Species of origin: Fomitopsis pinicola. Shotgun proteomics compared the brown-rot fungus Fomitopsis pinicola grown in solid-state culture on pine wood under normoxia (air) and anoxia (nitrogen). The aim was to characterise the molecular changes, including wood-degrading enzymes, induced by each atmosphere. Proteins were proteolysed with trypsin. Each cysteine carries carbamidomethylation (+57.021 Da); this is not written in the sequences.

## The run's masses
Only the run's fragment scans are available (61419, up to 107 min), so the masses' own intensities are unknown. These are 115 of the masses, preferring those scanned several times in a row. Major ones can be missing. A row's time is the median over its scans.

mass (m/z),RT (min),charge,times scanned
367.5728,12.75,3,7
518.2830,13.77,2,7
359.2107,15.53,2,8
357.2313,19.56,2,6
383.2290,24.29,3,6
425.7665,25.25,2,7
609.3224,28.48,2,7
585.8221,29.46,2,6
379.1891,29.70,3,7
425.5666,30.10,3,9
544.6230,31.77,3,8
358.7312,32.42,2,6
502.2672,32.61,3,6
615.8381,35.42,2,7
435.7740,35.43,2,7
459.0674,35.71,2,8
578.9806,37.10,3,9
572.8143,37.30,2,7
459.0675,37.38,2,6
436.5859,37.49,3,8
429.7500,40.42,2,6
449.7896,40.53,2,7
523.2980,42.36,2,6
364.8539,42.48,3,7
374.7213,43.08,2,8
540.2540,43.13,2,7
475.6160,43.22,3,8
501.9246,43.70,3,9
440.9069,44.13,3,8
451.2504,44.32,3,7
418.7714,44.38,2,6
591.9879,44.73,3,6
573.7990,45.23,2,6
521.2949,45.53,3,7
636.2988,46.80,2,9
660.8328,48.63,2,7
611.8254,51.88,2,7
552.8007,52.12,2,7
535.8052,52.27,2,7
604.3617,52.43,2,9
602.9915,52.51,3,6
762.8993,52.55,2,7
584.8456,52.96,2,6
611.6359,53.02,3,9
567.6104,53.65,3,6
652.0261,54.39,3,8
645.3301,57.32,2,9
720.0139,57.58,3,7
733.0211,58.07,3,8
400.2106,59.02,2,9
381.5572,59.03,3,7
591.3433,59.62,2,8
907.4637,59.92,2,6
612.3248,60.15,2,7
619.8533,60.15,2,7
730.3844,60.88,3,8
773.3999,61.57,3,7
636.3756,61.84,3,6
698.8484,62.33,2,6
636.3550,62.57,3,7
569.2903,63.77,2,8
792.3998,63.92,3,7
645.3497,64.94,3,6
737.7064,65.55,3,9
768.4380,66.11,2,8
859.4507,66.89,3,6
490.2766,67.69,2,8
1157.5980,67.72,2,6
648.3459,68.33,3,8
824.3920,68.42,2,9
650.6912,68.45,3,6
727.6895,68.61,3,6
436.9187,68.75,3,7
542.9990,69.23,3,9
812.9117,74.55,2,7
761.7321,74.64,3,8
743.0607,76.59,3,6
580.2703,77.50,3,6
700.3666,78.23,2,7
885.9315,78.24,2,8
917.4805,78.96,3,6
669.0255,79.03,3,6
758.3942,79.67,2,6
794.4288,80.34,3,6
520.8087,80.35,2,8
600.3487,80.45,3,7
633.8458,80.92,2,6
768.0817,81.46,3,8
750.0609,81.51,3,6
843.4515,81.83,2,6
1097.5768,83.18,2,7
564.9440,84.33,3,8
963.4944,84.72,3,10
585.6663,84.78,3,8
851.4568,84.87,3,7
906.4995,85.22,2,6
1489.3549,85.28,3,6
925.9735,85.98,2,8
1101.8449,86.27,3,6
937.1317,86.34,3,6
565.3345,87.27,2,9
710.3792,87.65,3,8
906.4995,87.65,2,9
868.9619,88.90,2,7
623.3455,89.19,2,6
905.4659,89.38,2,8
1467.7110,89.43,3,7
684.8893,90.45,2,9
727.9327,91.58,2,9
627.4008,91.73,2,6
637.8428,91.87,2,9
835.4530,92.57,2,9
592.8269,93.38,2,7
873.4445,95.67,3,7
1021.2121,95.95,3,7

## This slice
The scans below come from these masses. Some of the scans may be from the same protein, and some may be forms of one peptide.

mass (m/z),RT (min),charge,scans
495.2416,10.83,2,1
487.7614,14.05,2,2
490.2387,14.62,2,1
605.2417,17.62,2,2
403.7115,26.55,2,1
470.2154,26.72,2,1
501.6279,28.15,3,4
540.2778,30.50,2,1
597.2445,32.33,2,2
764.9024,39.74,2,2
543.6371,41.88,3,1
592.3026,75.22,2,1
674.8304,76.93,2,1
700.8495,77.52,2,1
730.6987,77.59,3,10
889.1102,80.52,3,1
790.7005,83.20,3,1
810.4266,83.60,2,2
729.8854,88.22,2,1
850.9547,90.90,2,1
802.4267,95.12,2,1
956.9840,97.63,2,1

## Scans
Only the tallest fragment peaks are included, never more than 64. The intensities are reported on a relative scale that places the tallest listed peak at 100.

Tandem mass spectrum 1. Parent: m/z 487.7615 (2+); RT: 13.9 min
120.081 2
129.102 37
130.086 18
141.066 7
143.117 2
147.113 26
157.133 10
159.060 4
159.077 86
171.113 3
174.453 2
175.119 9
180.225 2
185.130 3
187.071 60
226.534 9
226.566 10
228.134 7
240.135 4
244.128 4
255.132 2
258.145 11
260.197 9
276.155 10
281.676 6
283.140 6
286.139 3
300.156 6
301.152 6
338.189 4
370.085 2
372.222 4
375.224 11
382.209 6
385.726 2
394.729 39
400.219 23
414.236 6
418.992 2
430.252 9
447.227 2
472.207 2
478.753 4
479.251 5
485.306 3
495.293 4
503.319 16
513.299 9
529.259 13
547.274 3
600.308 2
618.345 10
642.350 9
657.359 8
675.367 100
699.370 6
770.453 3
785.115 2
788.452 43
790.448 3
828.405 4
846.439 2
Peptide: DALGDKVEK
Est. probability: 0.99
Marked peaks:
- 675.367: y(6)
- 159.077: a(2)
- 187.071: b(2)
- 788.452: y(7)
- 394.729: y(7)(2+)
- 129.102: y(1)-H2O
- 147.113: y(1)
- 400.219: internal GDKV
- 130.086: y(1)-NH3
- 503.319: y(4)
- 258.145: y(2)-H2O
- 375.224: y(3)
- 276.155: y(2)
- 157.133: internal AL-CO
- 618.345: y(5)
- 430.252: y(8)(2+)
- 657.359: y(6)-H2O
- 414.236: internal LGDK
- 301.152: internal GDK
- 699.370: b(7)
- 300.156: b(3)
- 479.251: precursor-NH3(2+)
- 828.405: b(8)
- 244.128: internal DK
- 338.189: y(6)(2+)
- 478.753: precursor-H2O(2+)
- 485.306: y(4)-H2O
- 185.130: internal AL
- 286.139: internal LGD
- 171.113: internal LG
- 385.726: y(7)-H2O(2+)
- 472.207: b(5)
- 143.117: internal LG-CO

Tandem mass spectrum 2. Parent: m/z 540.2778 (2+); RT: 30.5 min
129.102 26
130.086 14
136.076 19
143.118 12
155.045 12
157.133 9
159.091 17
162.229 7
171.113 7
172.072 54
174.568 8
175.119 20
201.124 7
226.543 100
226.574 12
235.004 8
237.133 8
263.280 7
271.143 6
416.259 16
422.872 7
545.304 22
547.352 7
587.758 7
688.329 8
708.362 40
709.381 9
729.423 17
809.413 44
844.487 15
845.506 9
Peptide: GNVTYEIAGR
Est. probability: 0.99
Marked peaks:
- 172.072: b(2)
- 809.413: y(7)
- 708.362: y(6)
- 545.304: y(5)
- 175.119: y(1)
- 136.076: immonium Y
- 416.259: y(4)
- 155.045: b(2)-NH3
- 201.124: internal VT
- 271.143: b(3)

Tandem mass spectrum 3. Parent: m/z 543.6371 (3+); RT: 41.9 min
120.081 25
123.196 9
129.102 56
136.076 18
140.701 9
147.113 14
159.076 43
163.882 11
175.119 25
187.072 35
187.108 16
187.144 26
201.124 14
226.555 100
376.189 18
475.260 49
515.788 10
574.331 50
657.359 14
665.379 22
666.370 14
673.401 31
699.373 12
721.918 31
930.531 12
Against scan 1, this peptide measures about 654.38 Da heavier. The peaks in common include scan 1's b(2) and b(7). Moved by the same mass, divided by the ion's charge: that scan's y(2) to 930.531 (y(8) here), y(6)(2+) to 665.379 (y(12)(2+) here), y(7)(2+) to 721.918 (y(13)(2+) here).
Peptide: DALGDKVEKVVVSNR
Est. probability: 0.99
Marked peaks:
- 574.331: y(5)
- 475.260: y(4)
- 159.076: a(2)
- 187.072: b(2)
- 673.401: y(6)
- 721.918: y(13)(2+)
- 175.119: y(1)
- 665.379: y(12)(2+)
- 376.189: y(3)
- 187.108: internal VS
- 930.531: y(8)
- 699.373: b(7)

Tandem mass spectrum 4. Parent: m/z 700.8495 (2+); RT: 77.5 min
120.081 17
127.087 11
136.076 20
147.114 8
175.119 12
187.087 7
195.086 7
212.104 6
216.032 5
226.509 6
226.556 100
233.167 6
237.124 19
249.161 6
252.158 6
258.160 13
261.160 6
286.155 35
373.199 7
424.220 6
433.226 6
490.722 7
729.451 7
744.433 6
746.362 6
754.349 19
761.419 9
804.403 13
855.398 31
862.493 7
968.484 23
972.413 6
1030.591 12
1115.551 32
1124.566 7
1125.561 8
Peptide: VWFITGSSSGFGR
Est. probability: 0.90
Marked peaks:
- 286.155: b(2)
- 1115.551: y(11)
- 855.398: y(9)
- 968.484: y(10)
- 754.349: y(8)
- 120.081: immonium F
- 258.160: a(2)
- 175.119: y(1)
- 433.226: b(3)

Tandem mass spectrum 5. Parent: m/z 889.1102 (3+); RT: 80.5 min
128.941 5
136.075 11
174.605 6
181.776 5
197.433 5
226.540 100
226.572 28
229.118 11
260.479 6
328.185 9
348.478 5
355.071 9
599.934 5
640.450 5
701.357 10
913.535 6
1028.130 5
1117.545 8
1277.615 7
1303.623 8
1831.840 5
Peptide: IDVVFNNAAFGTLGEVESTPDDKAR
Est. probability: 0.60
Marked peaks:
- 229.118: b(2)
- 701.357: y(6)
- 328.185: b(3)
- 1117.545: y(10)
- 1303.623: y(12)

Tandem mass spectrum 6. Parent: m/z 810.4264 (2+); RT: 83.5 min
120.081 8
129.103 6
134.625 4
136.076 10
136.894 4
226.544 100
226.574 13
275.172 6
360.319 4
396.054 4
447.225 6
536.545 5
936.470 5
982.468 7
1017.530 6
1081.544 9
Peptide: LAGPSLVQM[Oxidation]FIGDGAK
Est. probability: 0.90
Marked peaks:
- 1081.544: y(10)
- 120.081: immonium F
- 982.468: y(9)
- 447.225: y(5)
- 1017.530: y(10)-CH4SO
- 275.172: y(3)
- 129.103: y(1)-H2O

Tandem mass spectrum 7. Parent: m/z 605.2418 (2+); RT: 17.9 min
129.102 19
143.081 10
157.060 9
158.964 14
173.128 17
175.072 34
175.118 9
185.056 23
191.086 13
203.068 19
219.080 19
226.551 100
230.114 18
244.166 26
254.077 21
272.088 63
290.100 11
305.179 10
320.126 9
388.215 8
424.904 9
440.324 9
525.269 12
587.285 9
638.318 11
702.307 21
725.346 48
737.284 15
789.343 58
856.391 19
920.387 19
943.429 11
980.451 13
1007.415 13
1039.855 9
Peptide: DSSMSSYM[Oxidation]ASK
Est. probability: 0.99
Marked peaks:
- 272.088: b(3)-H2O
- 789.343: y(7)
- 725.346: y(7)-CH4SO
- 175.072: a(2)
- 185.056: b(2)-H2O
- 702.307: y(6)
- 856.391: y(8)-CH4SO
- 203.068: b(2)
- 129.102: y(1)-H2O
- 920.387: y(8)
- 1007.415: y(9)
- 290.100: b(3)
- 305.179: y(3)
- 388.215: y(4)-CH4SO

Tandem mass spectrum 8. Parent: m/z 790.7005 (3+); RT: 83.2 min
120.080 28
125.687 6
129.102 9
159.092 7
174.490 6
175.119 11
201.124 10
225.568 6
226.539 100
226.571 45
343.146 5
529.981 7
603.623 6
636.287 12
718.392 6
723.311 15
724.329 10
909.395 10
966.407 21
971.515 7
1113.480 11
Peptide: ISDSPCVLVTGQFGWSSNMER
Est. probability: 0.90
Marked peaks:
- 120.080: immonium F
- 966.407: y(8)
- 723.311: y(6)
- 636.287: y(5)
- 1113.480: y(9)
- 175.119: y(1)
- 909.395: y(7)
- 201.124: b(2)
- 159.092: immonium W

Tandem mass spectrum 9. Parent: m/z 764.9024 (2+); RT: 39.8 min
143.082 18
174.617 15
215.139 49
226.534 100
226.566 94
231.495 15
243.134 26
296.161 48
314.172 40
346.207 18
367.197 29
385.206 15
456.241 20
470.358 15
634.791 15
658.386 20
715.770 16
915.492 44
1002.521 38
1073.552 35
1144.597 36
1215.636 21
Peptide: ALEADTTPKAGDAIR
Est. probability: 0.55
Marked peaks:
- 296.161: b(3)-H2O
- 314.172: b(3)
- 1144.597: y(11)
- 367.197: b(4)-H2O
- 1215.636: y(12)
- 385.206: b(4)

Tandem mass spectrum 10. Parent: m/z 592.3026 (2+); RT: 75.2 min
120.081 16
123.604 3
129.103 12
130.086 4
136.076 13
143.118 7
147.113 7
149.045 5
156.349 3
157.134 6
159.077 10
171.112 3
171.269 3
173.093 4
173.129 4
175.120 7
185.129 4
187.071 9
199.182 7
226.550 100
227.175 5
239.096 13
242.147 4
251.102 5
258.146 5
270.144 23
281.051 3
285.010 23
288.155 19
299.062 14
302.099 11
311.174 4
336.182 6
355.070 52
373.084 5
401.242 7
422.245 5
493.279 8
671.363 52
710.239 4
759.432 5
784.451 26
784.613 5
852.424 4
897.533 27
Peptide: DADYILAFQK
Est. probability: 0.50
Other possibilities: DADYLLAFQK (confidence 0.50)
Marked peaks (best match):
- 120.081: immonium F
- 136.076: immonium Y
- 129.103: y(1)-H2O
- 302.099: b(3)
- 159.077: a(2)
- 187.071: b(2)
- 493.279: y(4)
- 147.113: y(1)
- 422.245: y(3)
- 258.146: y(2)-NH3
- 130.086: y(1)-NH3
Probably co-isolated: SSIIIPNVWR, 2+, precursor 592.84. Ions: y(1) 175.120, b(3) 288.155, b(4) 401.242, y(5) 671.363, y(6) 784.451, y(7) 897.533

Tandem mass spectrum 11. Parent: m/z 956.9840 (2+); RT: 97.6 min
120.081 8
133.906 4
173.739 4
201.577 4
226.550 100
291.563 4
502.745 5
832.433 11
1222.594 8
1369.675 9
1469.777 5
Peptide: ISFPVFFNEPTSMLQR
Est. probability: 0.60
Marked peaks:
- 832.433: y(7)
- 1369.675: y(11)
- 120.081: immonium F
- 1222.594: y(10)

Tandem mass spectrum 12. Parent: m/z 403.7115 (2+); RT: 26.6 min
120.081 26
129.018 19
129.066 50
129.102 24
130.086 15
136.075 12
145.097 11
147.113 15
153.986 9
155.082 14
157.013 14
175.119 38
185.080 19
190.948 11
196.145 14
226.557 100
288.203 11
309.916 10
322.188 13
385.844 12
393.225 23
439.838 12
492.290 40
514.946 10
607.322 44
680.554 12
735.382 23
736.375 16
Peptide: AGADVFAR
Est. probability: 0.98
Marked peaks:
- 129.066: b(2)
- 607.322: y(5)
- 492.290: y(4)
- 175.119: y(1)
- 120.081: immonium F
- 393.225: y(3)
- 735.382: y(7)

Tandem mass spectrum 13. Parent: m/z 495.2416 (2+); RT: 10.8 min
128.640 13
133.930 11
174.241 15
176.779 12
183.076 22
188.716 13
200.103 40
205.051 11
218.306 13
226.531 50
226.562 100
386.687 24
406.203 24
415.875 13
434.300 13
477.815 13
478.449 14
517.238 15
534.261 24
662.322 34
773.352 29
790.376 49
Peptide: AQQQQGSSR
Est. probability: 0.99
Marked peaks:
- 790.376: y(7)
- 200.103: b(2)
- 662.322: y(6)
- 773.352: y(7)-NH3
- 534.261: y(5)
- 386.687: y(7)-H2O(2+)
- 406.203: y(4)
- 183.076: b(2)-NH3
- 517.238: y(5)-NH3

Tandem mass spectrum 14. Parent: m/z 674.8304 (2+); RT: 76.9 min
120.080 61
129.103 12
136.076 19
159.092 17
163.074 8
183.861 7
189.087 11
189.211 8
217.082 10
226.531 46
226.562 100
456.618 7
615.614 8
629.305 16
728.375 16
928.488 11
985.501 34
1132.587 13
Peptide: DTFGSLVQYYR
Est. probability: 0.99
Marked peaks:
- 120.080: immonium F
- 985.501: y(8)
- 136.076: immonium Y
- 629.305: y(4)
- 728.375: y(5)
- 1132.587: y(9)
- 189.087: a(2)
- 928.488: y(7)
- 217.082: b(2)

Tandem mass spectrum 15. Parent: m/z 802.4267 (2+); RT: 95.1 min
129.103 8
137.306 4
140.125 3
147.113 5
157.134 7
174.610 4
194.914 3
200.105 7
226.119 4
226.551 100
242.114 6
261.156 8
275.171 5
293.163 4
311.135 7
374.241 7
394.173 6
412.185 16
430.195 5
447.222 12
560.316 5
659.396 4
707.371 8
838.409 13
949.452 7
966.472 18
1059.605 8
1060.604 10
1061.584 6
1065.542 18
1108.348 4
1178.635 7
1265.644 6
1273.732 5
Against scan 6, this peptide measures about 16.00 Da lighter. Recurring here: that scan's y(3) and y(5). Moved by the same mass: that scan's y(9) to 966.472, y(10) to 1065.542.
Peptide: LAGPSLVQMFIGDGAK
Est. probability: 0.99
Marked peaks:
- 1065.542: y(10)
- 966.472: y(9)
- 838.409: y(8)
- 447.222: y(5)
- 707.371: y(7)
- 129.103: y(1)-H2O
- 949.452: y(9)-NH3
- 157.134: a(2)
- 1178.635: y(11)
- 1265.644: y(12)
- 242.114: internal GPS
- 147.113: y(1)
- 275.171: y(3)
- 430.195: y(5)-NH3
- 226.119: internal AGP

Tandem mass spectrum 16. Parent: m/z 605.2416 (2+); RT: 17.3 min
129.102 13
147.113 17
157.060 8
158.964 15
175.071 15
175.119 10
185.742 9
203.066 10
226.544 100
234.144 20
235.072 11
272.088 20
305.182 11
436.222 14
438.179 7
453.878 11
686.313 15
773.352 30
Peptide: DSSM[Oxidation]SSYMASK
Est. probability: 0.99
Marked peaks:
- 773.352: y(7)
- 234.144: y(2)
- 272.088: b(3)-H2O
- 147.113: y(1)
- 686.313: y(6)
- 175.071: a(2)
- 436.222: y(4)
- 129.102: y(1)-H2O
- 305.182: y(3)
- 235.072: internal SM[Oxidation]
- 203.066: b(2)

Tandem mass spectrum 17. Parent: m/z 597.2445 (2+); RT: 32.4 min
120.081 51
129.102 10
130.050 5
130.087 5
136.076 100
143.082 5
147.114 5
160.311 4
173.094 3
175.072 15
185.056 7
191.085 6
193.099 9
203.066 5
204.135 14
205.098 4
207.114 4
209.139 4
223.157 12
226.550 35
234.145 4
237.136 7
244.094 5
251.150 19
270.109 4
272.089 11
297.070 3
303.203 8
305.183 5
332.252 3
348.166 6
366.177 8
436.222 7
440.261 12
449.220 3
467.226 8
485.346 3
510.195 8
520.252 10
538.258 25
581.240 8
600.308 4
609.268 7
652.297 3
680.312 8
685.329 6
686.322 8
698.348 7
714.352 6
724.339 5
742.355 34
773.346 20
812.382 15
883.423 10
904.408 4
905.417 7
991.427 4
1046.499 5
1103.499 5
Relative to scan 16, this peptide measures about 15.99 Da lighter. The peaks in common include scan 16's b(2), y(1), y(2), y(3), y(4), y(6) and y(7).
Peptide: DSSMSSYMASK
Est. probability: 0.99
Marked peaks:
- 136.076: immonium Y
- 773.346: y(7)
- 175.072: a(2)
- 272.089: b(3)-H2O
- 129.102: y(1)-H2O
- 686.322: y(6)
- 436.222: y(4)
- 185.056: b(2)-H2O
- 305.183: y(3)
- 203.066: b(2)
- 130.087: y(1)-NH3
- 147.114: y(1)
- 234.145: y(2)
- 904.408: y(8)
- 991.427: y(9)
Probably co-isolated: HLDTAFGYANEEHVGK, 3+, precursor 596.62. Ions: y(2) 204.135, b(2) 251.150, y(3) 303.203, b(3) 366.177, y(4) 440.261, b(4) 467.226, b(6) 685.329, y(6) 698.348, b(7) 742.355, b(8) 905.417, y(9) 1046.499

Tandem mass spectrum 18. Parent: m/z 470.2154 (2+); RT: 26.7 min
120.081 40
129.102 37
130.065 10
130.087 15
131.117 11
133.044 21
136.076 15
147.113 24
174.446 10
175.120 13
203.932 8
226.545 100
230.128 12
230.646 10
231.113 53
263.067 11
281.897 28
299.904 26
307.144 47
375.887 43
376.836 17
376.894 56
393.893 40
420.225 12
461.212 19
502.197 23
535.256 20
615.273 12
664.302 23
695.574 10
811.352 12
Peptide: QFEDLCK
Est. probability: 0.99
Marked peaks:
- 307.144: y(2)
- 120.081: immonium F
- 129.102: y(1)-H2O
- 147.113: y(1)
- 664.302: y(5)
- 502.197: b(4)-H2O
- 133.044: immonium C(cam)
- 535.256: y(4)
- 461.212: precursor-H2O(2+)
- 130.087: y(1)-NH3
- 420.225: y(3)
- 615.273: b(5)-H2O
- 811.352: y(6)

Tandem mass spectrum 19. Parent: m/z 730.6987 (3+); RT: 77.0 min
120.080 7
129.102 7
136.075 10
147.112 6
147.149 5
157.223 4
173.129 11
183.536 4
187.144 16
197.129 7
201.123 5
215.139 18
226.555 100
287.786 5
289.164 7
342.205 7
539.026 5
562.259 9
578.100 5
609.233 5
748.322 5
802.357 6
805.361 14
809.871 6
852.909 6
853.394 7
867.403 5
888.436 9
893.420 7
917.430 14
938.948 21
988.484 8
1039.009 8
Peptide: no peptide assigned

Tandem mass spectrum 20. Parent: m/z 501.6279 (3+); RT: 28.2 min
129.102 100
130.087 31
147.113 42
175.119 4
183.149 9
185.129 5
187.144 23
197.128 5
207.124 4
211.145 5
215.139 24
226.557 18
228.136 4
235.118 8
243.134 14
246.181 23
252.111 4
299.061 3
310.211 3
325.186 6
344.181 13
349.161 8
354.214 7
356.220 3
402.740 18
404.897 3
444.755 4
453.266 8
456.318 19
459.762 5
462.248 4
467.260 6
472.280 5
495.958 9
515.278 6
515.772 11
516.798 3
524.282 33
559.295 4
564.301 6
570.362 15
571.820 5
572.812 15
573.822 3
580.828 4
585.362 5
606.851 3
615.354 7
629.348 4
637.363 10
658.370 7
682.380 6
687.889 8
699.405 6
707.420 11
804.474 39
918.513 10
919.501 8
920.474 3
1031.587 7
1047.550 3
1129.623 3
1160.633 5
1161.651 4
Peptide: KTLELNPHNPIVK
Est. probability: 0.99
Marked peaks:
- 129.102: y(1)-H2O
- 147.113: y(1)
- 804.474: y(7)
- 524.282: b(9)(2+)
- 130.087: y(1)-NH3
- 215.139: internal TL
- 187.144: internal TL-CO
- 246.181: y(2)
- 456.318: y(4)
- 402.740: y(7)(2+)
- 572.812: b(10)(2+)
- 570.362: y(5)
- 243.134: internal LE
- 344.181: internal TLE
- 515.772: b(9)-NH3(2+)
- 707.420: y(6)
- 637.363: y(11)(2+)
- 918.513: y(8)
- 495.958: precursor-NH3(3+)
- 183.149: internal PI-CO
- 349.161: internal NPH
- 235.118: internal PH
- 687.889: y(12)(2+)
- 354.214: y(6)(2+)
- 658.370: internal PHNPIV
- 1031.587: y(9)
- 564.301: b(10)-NH3(2+)
- 682.380: b(6)-NH3
- 325.186: internal LNP
- 515.278: b(9)-H2O(2+)
- 467.260: b(8)(2+)
- 699.405: b(6)
- 459.762: y(8)(2+)
- 197.128: internal TL-H2O
- 472.280: b(4)
- 211.145: internal PI
- 571.820: y(10)-H2O(2+)
- 585.362: b(5)
- 1160.633: y(10)
- 629.348: b(11)(2+)
- 252.111: internal HN
- 559.295: internal PHNPI
- 462.248: internal LNPH
- 228.136: internal LN
- 580.828: y(10)(2+)
- 207.124: internal PH-CO
- 1047.550: b(9)
- 310.211: internal PIV
- 356.220: internal LEL

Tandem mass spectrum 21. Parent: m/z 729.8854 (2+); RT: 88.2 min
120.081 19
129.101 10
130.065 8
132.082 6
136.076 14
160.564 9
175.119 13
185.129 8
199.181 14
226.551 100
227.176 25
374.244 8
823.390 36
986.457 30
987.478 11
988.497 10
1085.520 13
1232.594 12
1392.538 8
Peptide: LLFVYPFTSESR
Est. probability: 0.90
Marked peaks:
- 823.390: y(7)
- 986.457: y(8)
- 227.176: b(2)
- 120.081: immonium F
- 136.076: immonium Y
- 199.181: a(2)
- 175.119: y(1)
- 1085.520: y(9)
- 1232.594: y(10)
- 374.244: b(3)

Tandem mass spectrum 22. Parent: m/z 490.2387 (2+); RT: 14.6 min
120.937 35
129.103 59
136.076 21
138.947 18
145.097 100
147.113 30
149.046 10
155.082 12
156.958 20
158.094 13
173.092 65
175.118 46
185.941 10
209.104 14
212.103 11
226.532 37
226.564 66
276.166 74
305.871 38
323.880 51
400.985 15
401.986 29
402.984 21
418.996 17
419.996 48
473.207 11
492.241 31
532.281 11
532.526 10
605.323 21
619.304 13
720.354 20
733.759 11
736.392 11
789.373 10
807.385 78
Peptide: TASDITDTR
Est. probability: 0.99
Marked peaks:
- 145.097: a(2)
- 807.385: y(7)
- 276.166: y(2)
- 173.092: b(2)
- 175.118: y(1)
- 492.241: y(4)
- 605.323: y(5)
- 720.354: y(6)
- 158.094: y(1)-NH3
- 155.082: b(2)-H2O
- 789.373: y(7)-H2O

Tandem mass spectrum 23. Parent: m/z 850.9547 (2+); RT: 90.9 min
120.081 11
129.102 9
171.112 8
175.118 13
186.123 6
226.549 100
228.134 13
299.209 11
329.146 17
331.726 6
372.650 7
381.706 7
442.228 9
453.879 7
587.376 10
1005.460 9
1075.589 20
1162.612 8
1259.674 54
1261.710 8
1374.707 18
Peptide: IGGVDPSPEYVLLWR
Est. probability: 0.99
Marked peaks:
- 1259.674: y(10)
- 1075.589: y(8)
- 1374.707: y(11)
- 329.146: internal GGVD
- 228.134: b(3)
- 175.118: y(1)
- 587.376: y(4)
- 442.228: b(5)
- 1162.612: y(9)
- 171.112: b(2)

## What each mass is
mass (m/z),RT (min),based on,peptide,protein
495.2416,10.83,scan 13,AQQQQGSSR,DNA/RNA-binding domain-containing protein (S8EA49)
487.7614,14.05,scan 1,DALGDKVEK,Histidine kinase/HSP90-like ATPase domain-containing protein (S8EQ62)
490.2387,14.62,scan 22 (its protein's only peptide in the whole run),TASDITDTR,Protein kinase domain-containing protein (S8EL11) (rests on one peptide)
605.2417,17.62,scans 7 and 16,DSSMSSYM[Oxidation]ASK,Histidine kinase/HSP90-like ATPase domain-containing protein (S8EQ62)
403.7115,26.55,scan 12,AGADVFAR,PH domain-containing protein (S8DR23)
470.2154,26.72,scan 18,QFEDLCK,Histidine kinase/HSP90-like ATPase domain-containing protein (S8EQ62)
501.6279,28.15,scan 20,KTLELNPHNPIVK,Histidine kinase/HSP90-like ATPase domain-containing protein (S8EQ62)
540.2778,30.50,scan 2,GNVTYEIAGR,PH domain-containing protein (S8DR23)
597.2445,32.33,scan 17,DSSMSSYMASK,Histidine kinase/HSP90-like ATPase domain-containing protein (S8EQ62)
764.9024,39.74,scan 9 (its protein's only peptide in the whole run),ALEADTTPKAGDAIR (uncertain),"ATP-dependent RNA helicase (S8EPP1), if the peptide is right (rests on one peptide)"
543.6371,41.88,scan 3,DALGDKVEKVVVSNR,Histidine kinase/HSP90-like ATPase domain-containing protein (S8EQ62)
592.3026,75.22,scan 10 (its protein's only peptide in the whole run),DADYILAFQK (I or L uncertain),histone deacetylase (S8FND2) (rests on one peptide)
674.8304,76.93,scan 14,DTFGSLVQYYR,DNA/RNA-binding domain-containing protein (S8EA49)
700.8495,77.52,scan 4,VWFITGSSSGFGR,NAD-binding protein (S8EYK9)
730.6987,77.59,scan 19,no label,-
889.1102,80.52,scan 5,IDVVFNNAAFGTLGEVESTPDDKAR (uncertain),"NAD-binding protein (S8EYK9), if the peptide is right"
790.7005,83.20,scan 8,ISDSPCVLVTGQFGWSSNMER,Histidine kinase/HSP90-like ATPase domain-containing protein (S8EQ62)
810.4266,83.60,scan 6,LAGPSLVQM[Oxidation]FIGDGAK,26S proteasome regulatory subunit 6A (S8ELN8)
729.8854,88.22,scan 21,LLFVYPFTSESR,DNA/RNA-binding domain-containing protein (S8EA49)
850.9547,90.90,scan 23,IGGVDPSPEYVLLWR,PH domain-containing protein (S8DR23)
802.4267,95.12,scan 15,LAGPSLVQMFIGDGAK,26S proteasome regulatory subunit 6A (S8ELN8)
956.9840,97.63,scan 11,ISFPVFFNEPTSMLQR (uncertain),"PH domain-containing protein (S8DR23), if the peptide is right"

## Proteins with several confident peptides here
- Scans 1, 3, 7, 8, 16, 17, 18 and 20: 6 peptides of Histidine kinase/HSP90-like ATPase domain-containing protein (FOMPIDRAFT_1109676, S8EQ62, Fomitopsis schrenkii). These scans cover residues 540-546, 550-585 and 594-617 of its 702 residues.
- Scans 2, 12 and 23: 3 peptides of PH domain-containing protein (FOMPIDRAFT_1131897, S8DR23, Fomitopsis schrenkii). These scans cover residues 205-212, 952-961 and 984-998 of its 1139 residues. Scan 11 may belong here too.
- Scans 13, 14 and 21: 3 peptides of DNA/RNA-binding domain-containing protein (FOMPIDRAFT_1048453, S8EA49, Fomitopsis schrenkii). These scans cover residues 47-58, 90-98 and 291-301 of its 1039 residues.